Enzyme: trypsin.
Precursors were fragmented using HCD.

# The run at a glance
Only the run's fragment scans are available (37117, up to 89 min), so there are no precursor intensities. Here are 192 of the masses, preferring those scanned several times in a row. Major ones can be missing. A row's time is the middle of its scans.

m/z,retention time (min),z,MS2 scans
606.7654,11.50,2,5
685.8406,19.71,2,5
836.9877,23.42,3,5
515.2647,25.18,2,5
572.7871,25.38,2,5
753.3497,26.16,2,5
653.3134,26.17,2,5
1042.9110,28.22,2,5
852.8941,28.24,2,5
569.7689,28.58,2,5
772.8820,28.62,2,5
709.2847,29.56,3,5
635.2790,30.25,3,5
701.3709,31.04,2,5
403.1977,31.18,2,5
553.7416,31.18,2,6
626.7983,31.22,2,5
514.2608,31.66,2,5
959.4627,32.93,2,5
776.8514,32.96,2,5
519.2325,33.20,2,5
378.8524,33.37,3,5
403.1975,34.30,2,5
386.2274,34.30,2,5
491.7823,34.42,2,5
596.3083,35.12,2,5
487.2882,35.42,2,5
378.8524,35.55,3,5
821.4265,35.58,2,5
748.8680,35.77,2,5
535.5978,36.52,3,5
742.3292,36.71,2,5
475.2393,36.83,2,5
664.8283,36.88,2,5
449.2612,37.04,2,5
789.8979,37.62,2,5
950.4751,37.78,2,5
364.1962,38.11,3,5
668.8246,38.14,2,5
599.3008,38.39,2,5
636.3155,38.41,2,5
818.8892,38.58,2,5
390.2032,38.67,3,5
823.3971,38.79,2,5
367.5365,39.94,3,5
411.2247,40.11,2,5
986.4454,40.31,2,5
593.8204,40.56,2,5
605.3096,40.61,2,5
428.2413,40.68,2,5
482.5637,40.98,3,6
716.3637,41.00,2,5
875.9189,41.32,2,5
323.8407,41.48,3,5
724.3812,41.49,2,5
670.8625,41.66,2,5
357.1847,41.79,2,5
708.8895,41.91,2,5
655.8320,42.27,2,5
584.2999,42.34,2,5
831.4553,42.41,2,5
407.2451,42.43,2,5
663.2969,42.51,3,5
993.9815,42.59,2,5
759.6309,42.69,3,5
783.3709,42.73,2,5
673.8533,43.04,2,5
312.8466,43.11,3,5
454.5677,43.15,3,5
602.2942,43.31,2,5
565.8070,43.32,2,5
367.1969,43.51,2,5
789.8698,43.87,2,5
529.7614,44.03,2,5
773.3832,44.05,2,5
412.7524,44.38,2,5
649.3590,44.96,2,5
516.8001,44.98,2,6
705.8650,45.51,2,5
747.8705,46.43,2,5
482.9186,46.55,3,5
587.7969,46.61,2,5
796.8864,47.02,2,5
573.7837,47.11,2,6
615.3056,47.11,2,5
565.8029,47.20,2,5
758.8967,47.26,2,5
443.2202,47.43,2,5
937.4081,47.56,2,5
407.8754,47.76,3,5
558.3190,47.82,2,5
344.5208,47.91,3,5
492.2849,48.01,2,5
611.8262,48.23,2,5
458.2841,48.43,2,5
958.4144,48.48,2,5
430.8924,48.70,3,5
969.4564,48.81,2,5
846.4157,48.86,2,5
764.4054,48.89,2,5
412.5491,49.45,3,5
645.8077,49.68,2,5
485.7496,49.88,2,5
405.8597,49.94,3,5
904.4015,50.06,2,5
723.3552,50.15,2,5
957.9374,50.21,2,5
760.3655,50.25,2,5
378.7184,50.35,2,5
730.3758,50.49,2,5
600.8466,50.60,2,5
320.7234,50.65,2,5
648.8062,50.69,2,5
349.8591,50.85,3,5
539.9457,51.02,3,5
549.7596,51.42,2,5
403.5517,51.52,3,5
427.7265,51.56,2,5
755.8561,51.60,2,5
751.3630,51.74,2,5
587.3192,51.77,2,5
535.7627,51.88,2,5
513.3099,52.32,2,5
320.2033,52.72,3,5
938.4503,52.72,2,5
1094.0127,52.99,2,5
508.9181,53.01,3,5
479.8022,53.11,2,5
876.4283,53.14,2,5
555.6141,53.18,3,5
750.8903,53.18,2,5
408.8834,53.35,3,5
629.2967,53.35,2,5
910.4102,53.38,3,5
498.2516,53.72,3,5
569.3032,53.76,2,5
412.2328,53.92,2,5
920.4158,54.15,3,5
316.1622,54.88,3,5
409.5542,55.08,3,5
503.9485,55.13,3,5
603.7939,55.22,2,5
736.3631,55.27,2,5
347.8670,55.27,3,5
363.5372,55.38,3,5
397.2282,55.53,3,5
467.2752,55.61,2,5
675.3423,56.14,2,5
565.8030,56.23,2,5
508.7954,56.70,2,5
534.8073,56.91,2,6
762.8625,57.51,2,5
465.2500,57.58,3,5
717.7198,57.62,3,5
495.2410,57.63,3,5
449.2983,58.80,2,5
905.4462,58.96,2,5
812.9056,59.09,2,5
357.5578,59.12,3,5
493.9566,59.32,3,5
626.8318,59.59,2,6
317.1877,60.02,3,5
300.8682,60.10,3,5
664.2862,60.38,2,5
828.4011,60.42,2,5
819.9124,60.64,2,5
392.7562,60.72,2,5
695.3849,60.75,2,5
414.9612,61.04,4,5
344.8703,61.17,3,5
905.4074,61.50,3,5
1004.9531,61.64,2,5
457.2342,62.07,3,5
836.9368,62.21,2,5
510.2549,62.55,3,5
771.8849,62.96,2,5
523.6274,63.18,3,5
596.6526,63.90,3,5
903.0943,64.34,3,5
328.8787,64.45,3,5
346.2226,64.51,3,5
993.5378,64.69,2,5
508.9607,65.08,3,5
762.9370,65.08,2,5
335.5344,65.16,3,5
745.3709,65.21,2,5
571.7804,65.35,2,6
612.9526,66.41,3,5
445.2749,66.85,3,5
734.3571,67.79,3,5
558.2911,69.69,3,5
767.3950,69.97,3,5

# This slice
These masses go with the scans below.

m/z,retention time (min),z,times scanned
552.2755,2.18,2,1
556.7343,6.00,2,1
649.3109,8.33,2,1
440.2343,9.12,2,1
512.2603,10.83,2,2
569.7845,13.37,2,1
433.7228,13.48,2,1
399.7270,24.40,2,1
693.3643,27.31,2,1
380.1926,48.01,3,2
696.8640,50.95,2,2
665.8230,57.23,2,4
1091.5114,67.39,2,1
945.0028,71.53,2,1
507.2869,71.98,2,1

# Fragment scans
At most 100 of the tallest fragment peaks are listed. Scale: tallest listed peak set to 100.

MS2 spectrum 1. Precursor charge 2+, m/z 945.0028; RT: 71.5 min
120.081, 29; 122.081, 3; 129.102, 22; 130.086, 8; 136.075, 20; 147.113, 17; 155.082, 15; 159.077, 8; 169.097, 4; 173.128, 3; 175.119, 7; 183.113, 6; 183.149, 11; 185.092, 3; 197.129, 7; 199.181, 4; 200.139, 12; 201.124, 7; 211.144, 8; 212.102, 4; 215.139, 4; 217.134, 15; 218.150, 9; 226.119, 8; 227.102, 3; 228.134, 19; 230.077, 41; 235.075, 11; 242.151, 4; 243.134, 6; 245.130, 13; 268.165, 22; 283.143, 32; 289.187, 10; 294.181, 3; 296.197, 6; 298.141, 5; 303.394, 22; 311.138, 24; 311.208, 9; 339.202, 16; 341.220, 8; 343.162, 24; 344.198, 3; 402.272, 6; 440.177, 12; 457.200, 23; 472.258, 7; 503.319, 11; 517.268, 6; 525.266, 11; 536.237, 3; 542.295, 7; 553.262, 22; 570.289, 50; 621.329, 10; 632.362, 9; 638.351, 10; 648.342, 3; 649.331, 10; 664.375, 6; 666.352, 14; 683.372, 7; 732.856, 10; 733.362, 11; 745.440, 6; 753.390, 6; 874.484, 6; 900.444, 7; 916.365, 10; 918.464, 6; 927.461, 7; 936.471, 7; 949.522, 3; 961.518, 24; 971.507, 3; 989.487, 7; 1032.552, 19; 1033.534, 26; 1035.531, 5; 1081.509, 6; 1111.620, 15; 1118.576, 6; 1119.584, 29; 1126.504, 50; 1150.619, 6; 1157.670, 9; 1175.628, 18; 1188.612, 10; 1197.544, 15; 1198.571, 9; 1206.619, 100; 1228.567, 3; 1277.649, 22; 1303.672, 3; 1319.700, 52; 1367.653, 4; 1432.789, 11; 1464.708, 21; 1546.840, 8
Explained peaks: y1-H2O at 129.102, y1-NH3 at 130.086, y1 at 147.113, int(SA) at 159.077, int(TL-H2O) at 197.129, y2-H2O at 200.139, y2-NH3 at 201.124, int(TL) at 215.139, y2 at 218.150, int(NL) at 228.134, b2 at 230.077, int(EI) at 243.134, y3 at 289.187, int(LNL) at 341.220, b3 at 343.162, y4 at 402.272, b4-NH3 at 440.177, b4 at 457.200, y9-H2O^2+ at 472.258, y5 at 503.319, a5 at 542.295, b5-NH3 at 553.262, b5 at 570.289, y6 at 632.362, b6-NH3 at 666.352, b6 at 683.372, y7 at 745.440, y8 at 874.484, p-NH3^2+ at 936.471, y9 at 961.518, y10 at 1032.552, y11 at 1119.584, y12-H2O at 1188.612, y12 at 1206.619, y13 at 1319.700, y14 at 1432.789, y15 at 1546.840
Rank 1: DNLNLISSASEIETLAAK - 99%

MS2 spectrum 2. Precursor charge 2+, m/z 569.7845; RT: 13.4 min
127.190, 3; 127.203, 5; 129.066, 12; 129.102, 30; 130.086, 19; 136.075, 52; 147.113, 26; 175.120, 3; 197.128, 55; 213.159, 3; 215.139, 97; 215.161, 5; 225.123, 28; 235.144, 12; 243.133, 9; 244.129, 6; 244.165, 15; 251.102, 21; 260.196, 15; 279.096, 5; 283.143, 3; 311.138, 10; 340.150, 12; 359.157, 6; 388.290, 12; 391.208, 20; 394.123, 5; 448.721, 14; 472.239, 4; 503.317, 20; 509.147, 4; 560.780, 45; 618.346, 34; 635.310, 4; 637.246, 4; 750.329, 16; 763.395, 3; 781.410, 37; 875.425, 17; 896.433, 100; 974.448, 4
Explained peaks: y1-H2O at 129.102, y1-NH3 at 130.086, Imm-Y at 136.075, y1 at 147.113, a2 at 215.139, b2-H2O at 225.123, b2 at 243.133, int(DK) at 244.129, int(DY-CO) at 251.102, y2 at 260.196, int(DY) at 279.096, b3-H2O at 340.150, int(DDK) at 359.157, y3 at 388.290, y6^2+ at 391.208, int(DYD) at 394.123, y7^2+ at 448.721, int(DDKI) at 472.239, y4 at 503.317, int(DYDD) at 509.147, p-H2O^2+ at 560.780, y5 at 618.346, y6-H2O at 763.395, y6 at 781.410, y7 at 896.433, b8-H2O at 974.448
Rank 1: EIDYDDKIK - 99%

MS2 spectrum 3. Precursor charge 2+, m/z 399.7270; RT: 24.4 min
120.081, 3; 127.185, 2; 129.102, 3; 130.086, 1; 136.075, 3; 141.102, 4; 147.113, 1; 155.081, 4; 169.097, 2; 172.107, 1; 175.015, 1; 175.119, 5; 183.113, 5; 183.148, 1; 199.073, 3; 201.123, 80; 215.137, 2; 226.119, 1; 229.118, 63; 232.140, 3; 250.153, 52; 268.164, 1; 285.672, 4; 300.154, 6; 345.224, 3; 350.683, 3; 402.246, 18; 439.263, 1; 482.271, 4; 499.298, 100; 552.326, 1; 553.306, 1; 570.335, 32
Explained peaks: int(AP-CO) at 141.102, int(PG) at 155.081, int(AP) at 169.097, y1 at 175.119, a2 at 201.123, int(APG) at 226.119, b2 at 229.118, y2 at 232.140, y5^2+ at 250.153, int(PGI) at 268.164, y6^2+ at 285.672, b3 at 300.154, y3 at 345.224, y4 at 402.246, y5-NH3 at 482.271, y5 at 499.298, y6-NH3 at 553.306, y6 at 570.335
Rank 1: DLAPGIGR - 95%

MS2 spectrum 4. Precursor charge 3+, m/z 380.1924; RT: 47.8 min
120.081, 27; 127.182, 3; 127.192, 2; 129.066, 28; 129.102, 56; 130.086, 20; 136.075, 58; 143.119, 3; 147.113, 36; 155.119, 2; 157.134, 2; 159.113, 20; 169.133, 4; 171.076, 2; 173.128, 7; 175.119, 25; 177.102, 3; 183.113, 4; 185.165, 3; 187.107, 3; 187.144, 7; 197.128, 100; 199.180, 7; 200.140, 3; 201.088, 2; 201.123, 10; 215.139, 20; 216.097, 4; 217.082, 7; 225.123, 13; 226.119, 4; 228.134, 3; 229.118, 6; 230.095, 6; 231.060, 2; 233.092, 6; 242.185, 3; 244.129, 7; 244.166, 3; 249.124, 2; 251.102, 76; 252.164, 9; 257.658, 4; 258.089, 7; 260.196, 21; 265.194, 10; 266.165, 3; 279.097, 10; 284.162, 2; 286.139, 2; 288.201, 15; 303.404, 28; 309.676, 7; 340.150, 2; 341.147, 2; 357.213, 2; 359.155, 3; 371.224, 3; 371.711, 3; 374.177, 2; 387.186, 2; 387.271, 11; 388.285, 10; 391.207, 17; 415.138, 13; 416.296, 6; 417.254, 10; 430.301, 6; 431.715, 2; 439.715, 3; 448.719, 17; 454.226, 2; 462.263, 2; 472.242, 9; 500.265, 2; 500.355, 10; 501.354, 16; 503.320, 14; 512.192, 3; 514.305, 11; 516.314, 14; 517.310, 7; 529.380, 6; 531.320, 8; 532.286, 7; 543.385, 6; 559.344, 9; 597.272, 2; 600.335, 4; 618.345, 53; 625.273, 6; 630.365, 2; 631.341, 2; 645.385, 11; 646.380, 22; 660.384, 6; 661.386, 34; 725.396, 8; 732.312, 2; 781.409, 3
The same neutral mass as scan 2, at another charge, but 34 min later. Shared peaks include scan 2's y1, y2, y4, y5, y6, y6^2+ and y7^2+.
Explained peaks: y1-H2O at 129.102, y1-NH3 at 130.086, Imm-Y at 136.075, y1 at 147.113, a2 at 215.139, b2-H2O at 225.123, y2-H2O at 242.185, y4^2+ at 252.164, y2 at 260.196, y5^2+ at 309.676, b3-H2O at 340.150, int(DKI) at 357.213, int(DDK) at 359.155, y6^2+ at 391.207, y7-H2O^2+ at 439.715, y7^2+ at 448.719, int(DDKI) at 472.242, y4 at 503.320, y5-H2O at 600.335, y5 at 618.345, y6 at 781.409
Rank 1: EIDYDDKIK - 99%

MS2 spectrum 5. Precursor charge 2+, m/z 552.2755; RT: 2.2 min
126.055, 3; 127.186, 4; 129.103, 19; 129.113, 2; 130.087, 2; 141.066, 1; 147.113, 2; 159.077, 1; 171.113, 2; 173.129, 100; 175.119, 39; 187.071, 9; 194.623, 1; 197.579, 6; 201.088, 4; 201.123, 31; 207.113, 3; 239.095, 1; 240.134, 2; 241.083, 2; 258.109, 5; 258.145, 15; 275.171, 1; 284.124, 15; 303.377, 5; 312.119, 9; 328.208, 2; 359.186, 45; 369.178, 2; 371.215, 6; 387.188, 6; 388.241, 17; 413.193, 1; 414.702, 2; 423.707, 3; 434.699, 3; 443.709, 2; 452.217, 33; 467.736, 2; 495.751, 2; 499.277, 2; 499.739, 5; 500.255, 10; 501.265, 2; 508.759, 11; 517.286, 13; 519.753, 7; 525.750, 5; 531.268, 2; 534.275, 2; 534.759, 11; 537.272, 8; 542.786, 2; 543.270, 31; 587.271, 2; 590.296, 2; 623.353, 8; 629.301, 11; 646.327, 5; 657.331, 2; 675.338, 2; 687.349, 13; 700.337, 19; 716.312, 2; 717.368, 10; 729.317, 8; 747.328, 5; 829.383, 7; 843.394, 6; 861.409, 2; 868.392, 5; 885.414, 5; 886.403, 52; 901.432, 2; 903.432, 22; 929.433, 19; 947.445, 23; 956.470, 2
Explained peaks: Imm-R at 129.113, int(GE-CO) at 159.077, int(LG) at 171.113, a2 at 173.129, y1 at 175.119, int(GE) at 187.071, int(EA) at 201.088, b2 at 201.123, b3-H2O at 240.134, int(GEA) at 258.109, b3 at 258.145, y6^2+ at 359.186, b4-H2O at 369.178, y3-NH3 at 371.215, b4 at 387.188, y3 at 388.241, y7-H2O^2+ at 414.702, y7^2+ at 423.707, y8-NH3^2+ at 443.709, y8^2+ at 452.217, y4-H2O at 499.277, y4-NH3 at 500.255, y9^2+ at 508.759, y4 at 517.286, p-H2O^2+ at 543.270, b6 at 587.271, y5-NH3 at 629.301, y5 at 646.327, y6-NH3 at 700.337, b7 at 716.312, y6 at 717.368, y7-NH3 at 829.383, y8-H2O at 885.414, y8-NH3 at 886.403, y8 at 903.432, b9 at 929.433
Rank 1: SLGEAEEGRR - 99%

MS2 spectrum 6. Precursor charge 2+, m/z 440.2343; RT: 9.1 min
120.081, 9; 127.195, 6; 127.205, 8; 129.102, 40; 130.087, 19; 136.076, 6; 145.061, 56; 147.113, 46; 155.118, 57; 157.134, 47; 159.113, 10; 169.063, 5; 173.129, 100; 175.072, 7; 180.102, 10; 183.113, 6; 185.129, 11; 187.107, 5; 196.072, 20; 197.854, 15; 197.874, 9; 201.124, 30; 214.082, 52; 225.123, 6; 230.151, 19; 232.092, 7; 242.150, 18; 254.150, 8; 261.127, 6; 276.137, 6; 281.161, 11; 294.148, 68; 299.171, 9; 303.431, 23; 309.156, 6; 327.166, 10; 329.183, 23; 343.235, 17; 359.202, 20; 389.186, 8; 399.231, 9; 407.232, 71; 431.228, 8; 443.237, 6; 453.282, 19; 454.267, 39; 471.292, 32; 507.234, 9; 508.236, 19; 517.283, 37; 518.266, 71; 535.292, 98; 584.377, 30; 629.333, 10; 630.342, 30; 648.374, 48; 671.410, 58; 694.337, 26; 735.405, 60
Explained peaks: y1-H2O at 129.102, y1-NH3 at 130.087, b2 at 145.061, y1 at 147.113, int(SI-CO) at 173.129, int(SS) at 175.072, int(SI-H2O) at 183.113, int(SI) at 201.124, b3-H2O at 214.082, y2-CH4SO at 230.151, b3 at 232.092, int(IQ) at 242.150, int(IM[Oxidation]) at 261.127, y2-H2O at 276.137, y2 at 294.148, b4-H2O at 327.166, int(SIQ) at 329.183, y3-CH4SO at 343.235, y6-H2O^2+ at 359.202, int(QIM[Oxidation]) at 389.186, y3 at 407.232, p-H2O^2+ at 431.228, y4-CH4SO at 471.292, y4-H2O at 517.283, y4-NH3 at 518.266, y4 at 535.292, y5-CH4SO at 584.377, y5 at 648.374, y6-CH4SO at 671.410, y6 at 735.405
Rank 1: GSSIQIM[Oxidation]K - 99%

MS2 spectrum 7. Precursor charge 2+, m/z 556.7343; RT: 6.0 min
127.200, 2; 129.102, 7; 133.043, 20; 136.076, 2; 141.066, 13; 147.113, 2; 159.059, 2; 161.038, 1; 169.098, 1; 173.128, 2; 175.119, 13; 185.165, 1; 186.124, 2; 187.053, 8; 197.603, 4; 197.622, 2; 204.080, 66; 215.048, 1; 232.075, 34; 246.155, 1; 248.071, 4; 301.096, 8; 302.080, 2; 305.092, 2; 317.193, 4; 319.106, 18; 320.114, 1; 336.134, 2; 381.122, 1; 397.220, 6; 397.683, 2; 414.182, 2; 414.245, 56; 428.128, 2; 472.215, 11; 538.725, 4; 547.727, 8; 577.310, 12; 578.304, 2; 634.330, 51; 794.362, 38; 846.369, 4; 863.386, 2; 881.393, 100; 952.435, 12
Explained peaks: a1 at 133.043, Imm-Y at 136.076, int(PA) at 169.098, y1 at 175.119, a2 at 204.080, b2 at 232.075, y2 at 246.155, int(SC[Carbamidomethyl]) at 248.071, b3-H2O at 301.096, int(SC[Carbamidomethyl]G) at 305.092, y3 at 317.193, b3 at 319.106, int(C[Carbamidomethyl]GY) at 381.122, y4-NH3 at 397.220, y7^2+ at 397.683, y4 at 414.245, p-H2O^2+ at 547.727, y5 at 577.310, y6 at 634.330, y7 at 794.362, y8-H2O at 863.386, y8 at 881.393, y9 at 952.435
Rank 1: C[Carbamidomethyl]ASC[Carbamidomethyl]GYPAAR - 99%

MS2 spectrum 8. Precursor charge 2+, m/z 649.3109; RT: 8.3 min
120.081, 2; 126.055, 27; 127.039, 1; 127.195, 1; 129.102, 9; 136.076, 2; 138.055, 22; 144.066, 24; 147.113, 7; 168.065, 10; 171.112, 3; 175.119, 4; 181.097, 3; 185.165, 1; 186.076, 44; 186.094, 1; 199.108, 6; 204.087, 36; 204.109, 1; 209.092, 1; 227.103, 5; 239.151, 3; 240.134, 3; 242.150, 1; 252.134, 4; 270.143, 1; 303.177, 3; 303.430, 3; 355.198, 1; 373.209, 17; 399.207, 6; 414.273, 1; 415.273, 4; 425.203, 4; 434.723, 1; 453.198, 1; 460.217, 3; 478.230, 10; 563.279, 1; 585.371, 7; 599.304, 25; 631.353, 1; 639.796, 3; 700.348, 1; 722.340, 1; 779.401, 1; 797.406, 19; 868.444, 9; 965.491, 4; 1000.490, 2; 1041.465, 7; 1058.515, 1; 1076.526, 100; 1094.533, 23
Explained peaks: no assignments
Rank 1: no confident match

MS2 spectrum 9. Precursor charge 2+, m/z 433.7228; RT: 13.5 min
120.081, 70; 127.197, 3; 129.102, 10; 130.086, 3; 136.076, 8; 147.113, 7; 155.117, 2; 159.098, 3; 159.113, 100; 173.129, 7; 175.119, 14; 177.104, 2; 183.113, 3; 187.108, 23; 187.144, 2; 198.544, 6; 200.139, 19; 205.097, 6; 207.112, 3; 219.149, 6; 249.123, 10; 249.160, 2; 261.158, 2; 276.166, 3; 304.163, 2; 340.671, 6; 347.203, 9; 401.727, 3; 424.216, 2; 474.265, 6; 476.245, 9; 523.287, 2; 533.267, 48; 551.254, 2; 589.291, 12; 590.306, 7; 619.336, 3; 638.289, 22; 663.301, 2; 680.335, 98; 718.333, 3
Explained peaks: Imm-F at 120.081, a2 at 159.113, y1 at 175.119, int(FG-CO) at 177.104, b2 at 187.108, int(FG) at 205.097, y2 at 276.166, int(VFG) at 304.163, y6^2+ at 340.671, y3 at 347.203, y4 at 476.245, y5 at 533.267, y6 at 680.335
Rank 1: SVFGEATR - 99%

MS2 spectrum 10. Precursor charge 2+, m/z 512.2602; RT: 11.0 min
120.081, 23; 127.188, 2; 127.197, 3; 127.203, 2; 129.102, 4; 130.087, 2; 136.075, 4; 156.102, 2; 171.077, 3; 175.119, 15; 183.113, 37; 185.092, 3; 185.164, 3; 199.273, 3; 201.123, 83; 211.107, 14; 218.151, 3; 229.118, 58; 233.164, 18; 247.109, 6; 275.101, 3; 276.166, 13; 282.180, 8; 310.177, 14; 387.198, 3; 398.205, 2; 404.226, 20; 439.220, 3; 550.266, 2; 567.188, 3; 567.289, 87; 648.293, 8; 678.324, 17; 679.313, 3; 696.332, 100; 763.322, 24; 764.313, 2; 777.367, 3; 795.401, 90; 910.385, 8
Explained peaks: Imm-Y at 136.075, y1 at 175.119, a2 at 201.123, b2-H2O at 211.107, b2 at 229.118, y2 at 276.166, b3-H2O at 310.177, y3-NH3 at 387.198, y6^2+ at 398.205, y3 at 404.226, b4-H2O at 439.220, y4-NH3 at 550.266, y4 at 567.289, y5-H2O at 678.324, y5 at 696.332, y6 at 795.401
Rank 1: EVVEYQTR - 99%

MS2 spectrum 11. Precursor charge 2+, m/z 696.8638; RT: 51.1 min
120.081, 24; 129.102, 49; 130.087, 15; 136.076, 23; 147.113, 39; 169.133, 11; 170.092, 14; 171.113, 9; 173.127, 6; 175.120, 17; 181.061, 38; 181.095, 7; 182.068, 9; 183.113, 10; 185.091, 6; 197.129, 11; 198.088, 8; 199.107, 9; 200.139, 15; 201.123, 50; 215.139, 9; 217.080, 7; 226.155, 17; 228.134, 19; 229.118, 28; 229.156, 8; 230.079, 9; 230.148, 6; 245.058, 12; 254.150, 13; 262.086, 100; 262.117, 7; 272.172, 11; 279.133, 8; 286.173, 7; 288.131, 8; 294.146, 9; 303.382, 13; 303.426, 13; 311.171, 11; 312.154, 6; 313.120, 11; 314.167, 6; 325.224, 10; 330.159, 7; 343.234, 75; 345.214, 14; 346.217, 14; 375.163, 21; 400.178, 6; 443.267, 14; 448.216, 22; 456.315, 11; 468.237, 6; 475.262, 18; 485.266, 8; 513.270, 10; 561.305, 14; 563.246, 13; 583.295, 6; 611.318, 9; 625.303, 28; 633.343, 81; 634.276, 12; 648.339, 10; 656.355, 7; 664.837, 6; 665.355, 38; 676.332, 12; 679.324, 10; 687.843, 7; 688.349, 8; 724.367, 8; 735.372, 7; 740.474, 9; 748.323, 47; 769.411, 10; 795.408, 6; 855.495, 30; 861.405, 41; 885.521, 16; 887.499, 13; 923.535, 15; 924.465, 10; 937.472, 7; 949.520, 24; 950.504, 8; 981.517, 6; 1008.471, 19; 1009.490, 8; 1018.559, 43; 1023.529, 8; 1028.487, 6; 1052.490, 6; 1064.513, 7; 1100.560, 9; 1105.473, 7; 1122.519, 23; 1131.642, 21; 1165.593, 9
Explained peaks: y1-H2O at 129.102, y1-NH3 at 130.087, Imm-Y at 136.076, y1 at 147.113, b2-CH4SO at 198.088, y2-NH3 at 229.156, b2-NH3 at 245.058, b2 at 262.086, b3-CH4SO at 311.171, y3-H2O at 325.224, y3 at 343.234, y4 at 456.315, p-NH3^2+ at 688.349, y7 at 740.474, y8 at 855.495, y9 at 1018.559, y10 at 1131.642
Rank 1: NM[Oxidation]IYN[Deamidated]GQVIPVK - 98%

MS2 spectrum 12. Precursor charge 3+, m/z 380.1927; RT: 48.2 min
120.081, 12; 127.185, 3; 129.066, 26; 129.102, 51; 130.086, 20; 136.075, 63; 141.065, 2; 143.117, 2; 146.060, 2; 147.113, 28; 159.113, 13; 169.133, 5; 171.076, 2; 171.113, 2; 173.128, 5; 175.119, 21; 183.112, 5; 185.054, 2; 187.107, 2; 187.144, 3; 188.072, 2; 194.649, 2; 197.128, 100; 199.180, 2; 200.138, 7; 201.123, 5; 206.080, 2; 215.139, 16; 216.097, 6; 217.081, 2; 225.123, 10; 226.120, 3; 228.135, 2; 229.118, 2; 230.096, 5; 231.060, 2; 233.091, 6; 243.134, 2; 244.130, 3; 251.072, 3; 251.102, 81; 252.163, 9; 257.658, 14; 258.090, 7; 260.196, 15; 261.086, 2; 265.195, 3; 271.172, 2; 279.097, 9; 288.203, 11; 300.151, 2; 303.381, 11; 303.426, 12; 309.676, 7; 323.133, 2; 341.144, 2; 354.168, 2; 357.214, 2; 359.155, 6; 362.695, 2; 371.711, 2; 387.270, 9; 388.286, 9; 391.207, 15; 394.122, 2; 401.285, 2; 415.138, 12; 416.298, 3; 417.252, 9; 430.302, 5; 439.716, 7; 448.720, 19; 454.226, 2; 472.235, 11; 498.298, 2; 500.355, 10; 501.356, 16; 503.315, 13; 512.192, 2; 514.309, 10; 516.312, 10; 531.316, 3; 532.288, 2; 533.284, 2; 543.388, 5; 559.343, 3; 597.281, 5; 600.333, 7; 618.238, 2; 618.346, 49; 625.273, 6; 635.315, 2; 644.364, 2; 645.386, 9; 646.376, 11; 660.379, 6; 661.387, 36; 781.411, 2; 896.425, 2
The same precursor as scan 4 and at about the same time. Shared peaks include that scan's y2, y4, y4^2+, y5, y5^2+, y6, y6^2+ and y7^2+.
Explained peaks: y1-H2O at 129.102, y1-NH3 at 130.086, Imm-Y at 136.075, y1 at 147.113, y3^2+ at 194.649, a2 at 215.139, b2-H2O at 225.123, b2 at 243.134, y4^2+ at 252.163, y2 at 260.196, y5^2+ at 309.676, int(DKI) at 357.214, int(DDK) at 359.155, y3 at 388.286, y6^2+ at 391.207, int(DYD) at 394.122, y7-H2O^2+ at 439.716, y7^2+ at 448.720, y4 at 503.315, y5-H2O at 600.333, b5-H2O at 618.238, y5 at 618.346, y6 at 781.411, y7 at 896.425
Rank 1: EIDYDDKIK - 99%

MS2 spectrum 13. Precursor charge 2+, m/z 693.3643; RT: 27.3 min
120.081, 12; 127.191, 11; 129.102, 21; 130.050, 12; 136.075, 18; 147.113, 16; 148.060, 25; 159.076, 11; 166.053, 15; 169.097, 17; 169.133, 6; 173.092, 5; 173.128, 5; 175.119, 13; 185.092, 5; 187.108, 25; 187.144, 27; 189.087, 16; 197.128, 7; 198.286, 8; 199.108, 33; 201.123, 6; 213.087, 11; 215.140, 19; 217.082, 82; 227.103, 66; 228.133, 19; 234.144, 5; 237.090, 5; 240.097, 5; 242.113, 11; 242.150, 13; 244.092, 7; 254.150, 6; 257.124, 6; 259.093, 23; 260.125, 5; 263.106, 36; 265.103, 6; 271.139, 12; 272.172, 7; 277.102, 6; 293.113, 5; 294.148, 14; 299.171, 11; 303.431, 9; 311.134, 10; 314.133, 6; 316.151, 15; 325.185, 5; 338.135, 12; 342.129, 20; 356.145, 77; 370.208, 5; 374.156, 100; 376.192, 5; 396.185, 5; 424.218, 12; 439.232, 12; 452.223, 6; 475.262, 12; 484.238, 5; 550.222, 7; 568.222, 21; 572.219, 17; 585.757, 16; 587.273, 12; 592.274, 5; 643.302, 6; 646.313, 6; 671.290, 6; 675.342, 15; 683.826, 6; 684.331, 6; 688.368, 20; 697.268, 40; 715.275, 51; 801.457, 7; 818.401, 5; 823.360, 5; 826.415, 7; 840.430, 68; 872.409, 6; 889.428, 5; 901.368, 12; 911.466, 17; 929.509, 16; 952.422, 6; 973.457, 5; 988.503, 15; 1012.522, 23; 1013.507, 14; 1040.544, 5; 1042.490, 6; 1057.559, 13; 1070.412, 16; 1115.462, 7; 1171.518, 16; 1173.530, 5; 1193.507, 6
Explained peaks: a2 at 173.092, y1 at 175.119, b3-H2O at 311.134, y3 at 376.192, y4 at 475.262, y6 at 688.368, y7 at 801.457, b8 at 911.466, y8 at 929.509, y9-NH3 at 1040.544, y9 at 1057.559
Rank 1: EAQQQLNVVNSR - 90%

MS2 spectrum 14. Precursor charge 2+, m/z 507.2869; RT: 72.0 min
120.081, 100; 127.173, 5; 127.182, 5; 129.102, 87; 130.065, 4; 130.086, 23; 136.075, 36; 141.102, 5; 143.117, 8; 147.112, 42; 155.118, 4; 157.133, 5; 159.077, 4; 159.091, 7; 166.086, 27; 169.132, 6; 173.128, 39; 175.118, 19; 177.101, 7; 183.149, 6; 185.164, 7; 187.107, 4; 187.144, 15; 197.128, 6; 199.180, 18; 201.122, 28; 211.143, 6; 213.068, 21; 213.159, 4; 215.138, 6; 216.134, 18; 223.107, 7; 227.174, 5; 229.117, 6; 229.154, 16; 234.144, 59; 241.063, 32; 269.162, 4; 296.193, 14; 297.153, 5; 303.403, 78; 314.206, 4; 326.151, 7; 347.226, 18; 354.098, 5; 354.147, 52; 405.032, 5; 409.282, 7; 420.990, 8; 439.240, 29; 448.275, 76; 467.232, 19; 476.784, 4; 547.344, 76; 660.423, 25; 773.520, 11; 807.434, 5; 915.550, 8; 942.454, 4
Explained peaks: y1-H2O at 129.102, y1-NH3 at 130.086, y1 at 147.112, int(VT-CO) at 173.128, int(PL-CO) at 183.149, int(LV-CO) at 185.164, int(TI-CO) at 187.144, int(TI-H2O) at 197.128, int(LL-CO) at 199.180, int(VT) at 201.122, int(PL) at 211.143, a2 at 213.068, int(LV) at 213.159, int(TI) at 215.138, y2-H2O at 216.134, int(LL) at 227.174, y2 at 234.144, b2 at 241.063, int(LVT-H2O) at 296.193, int(LVT) at 314.206, a3 at 326.151, y3 at 347.226, b3 at 354.147, y4 at 448.275, b4 at 467.232, y5 at 547.344, y6 at 660.423, y7 at 773.520
Rank 1: C[Pyro-carbamidomethyl]PLLVTISK - 75%

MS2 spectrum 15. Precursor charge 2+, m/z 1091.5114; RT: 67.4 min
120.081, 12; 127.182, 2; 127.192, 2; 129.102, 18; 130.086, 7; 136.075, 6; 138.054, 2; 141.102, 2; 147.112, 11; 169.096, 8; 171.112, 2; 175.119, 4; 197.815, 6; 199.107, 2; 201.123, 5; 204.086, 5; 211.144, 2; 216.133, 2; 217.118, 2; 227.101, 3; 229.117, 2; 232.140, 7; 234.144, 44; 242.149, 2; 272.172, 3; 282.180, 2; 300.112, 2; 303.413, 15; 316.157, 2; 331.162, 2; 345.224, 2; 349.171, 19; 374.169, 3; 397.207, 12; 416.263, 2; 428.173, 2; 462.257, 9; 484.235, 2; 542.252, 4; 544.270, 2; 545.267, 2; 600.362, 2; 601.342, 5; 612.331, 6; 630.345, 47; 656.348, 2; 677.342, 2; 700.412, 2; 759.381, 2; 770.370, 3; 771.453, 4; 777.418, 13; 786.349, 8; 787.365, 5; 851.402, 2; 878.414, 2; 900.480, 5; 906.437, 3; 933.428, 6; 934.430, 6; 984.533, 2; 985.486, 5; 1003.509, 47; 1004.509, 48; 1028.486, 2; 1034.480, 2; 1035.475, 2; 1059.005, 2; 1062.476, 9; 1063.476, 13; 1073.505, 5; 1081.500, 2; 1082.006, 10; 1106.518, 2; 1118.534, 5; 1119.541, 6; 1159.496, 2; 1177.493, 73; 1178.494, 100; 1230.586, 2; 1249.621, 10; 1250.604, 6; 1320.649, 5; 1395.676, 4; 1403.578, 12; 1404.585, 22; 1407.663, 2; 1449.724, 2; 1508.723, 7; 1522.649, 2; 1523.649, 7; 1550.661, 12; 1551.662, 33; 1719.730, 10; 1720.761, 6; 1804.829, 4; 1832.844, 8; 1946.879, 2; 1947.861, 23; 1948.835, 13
Explained peaks: no assignments
Rank 1: unassigned

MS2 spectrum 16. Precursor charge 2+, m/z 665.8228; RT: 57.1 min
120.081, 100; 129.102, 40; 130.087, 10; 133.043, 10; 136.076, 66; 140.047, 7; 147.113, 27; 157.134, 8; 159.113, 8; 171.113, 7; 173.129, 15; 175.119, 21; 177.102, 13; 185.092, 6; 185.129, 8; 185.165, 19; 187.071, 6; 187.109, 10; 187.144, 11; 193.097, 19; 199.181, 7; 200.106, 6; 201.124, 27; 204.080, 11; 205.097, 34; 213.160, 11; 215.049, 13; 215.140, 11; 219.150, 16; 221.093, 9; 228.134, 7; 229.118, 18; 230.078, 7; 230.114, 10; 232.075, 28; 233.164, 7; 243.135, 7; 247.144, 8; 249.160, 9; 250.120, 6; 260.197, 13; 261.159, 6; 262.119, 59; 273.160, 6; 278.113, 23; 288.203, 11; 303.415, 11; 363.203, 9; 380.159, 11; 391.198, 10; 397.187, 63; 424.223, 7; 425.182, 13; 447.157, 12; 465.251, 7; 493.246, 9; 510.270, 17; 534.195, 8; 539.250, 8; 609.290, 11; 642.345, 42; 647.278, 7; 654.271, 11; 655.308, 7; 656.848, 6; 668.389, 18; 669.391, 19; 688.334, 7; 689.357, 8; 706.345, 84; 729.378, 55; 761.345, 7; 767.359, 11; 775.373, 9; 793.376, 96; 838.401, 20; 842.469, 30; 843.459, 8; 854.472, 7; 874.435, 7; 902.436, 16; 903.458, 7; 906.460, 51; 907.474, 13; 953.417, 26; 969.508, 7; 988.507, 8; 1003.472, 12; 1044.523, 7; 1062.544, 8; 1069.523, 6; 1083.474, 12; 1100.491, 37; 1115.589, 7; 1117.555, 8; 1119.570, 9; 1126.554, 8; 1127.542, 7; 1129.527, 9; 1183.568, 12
Explained peaks: Imm-F at 120.081, y1-H2O at 129.102, y1-NH3 at 130.087, Imm-Y at 136.076, y1 at 147.113, a2 at 177.102, b2 at 205.097, y2 at 260.197, b3 at 262.119, int(GGY) at 278.113, int(GGYL) at 391.198, a4 at 397.187, b4 at 425.182, int(PSM[Oxidation]D) at 447.157, y5 at 609.290, y6-CH4SO at 642.345, y6-H2O at 688.334, y6 at 706.345, y7-CH4SO at 729.378, y7 at 793.376, y8 at 906.460, y10-CH4SO at 1062.544, y9 at 1069.523, y11-CH4SO at 1119.570, y10 at 1126.554, y11 at 1183.568
Rank 1: FGGYLSPSM[Oxidation]DLK - 99%

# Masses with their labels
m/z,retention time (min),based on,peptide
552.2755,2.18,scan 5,SLGEAEEGRR
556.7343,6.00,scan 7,C[Carbamidomethyl]ASC[Carbamidomethyl]GYPAAR
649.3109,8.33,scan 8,no label
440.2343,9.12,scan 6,GSSIQIM[Oxidation]K
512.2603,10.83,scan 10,EVVEYQTR
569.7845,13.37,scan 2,EIDYDDKIK
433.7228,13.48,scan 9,SVFGEATR
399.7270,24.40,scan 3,DLAPGIGR
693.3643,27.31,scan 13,EAQQQLNVVNSR
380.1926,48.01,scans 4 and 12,EIDYDDKIK
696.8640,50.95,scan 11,NM[Oxidation]IYN[Deamidated]GQVIPVK
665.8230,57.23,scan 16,FGGYLSPSM[Oxidation]DLK
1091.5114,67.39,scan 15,no label
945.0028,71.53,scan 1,DNLNLISSASEIETLAAK
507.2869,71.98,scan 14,C[Pyro-carbamidomethyl]PLLVTISK (uncertain)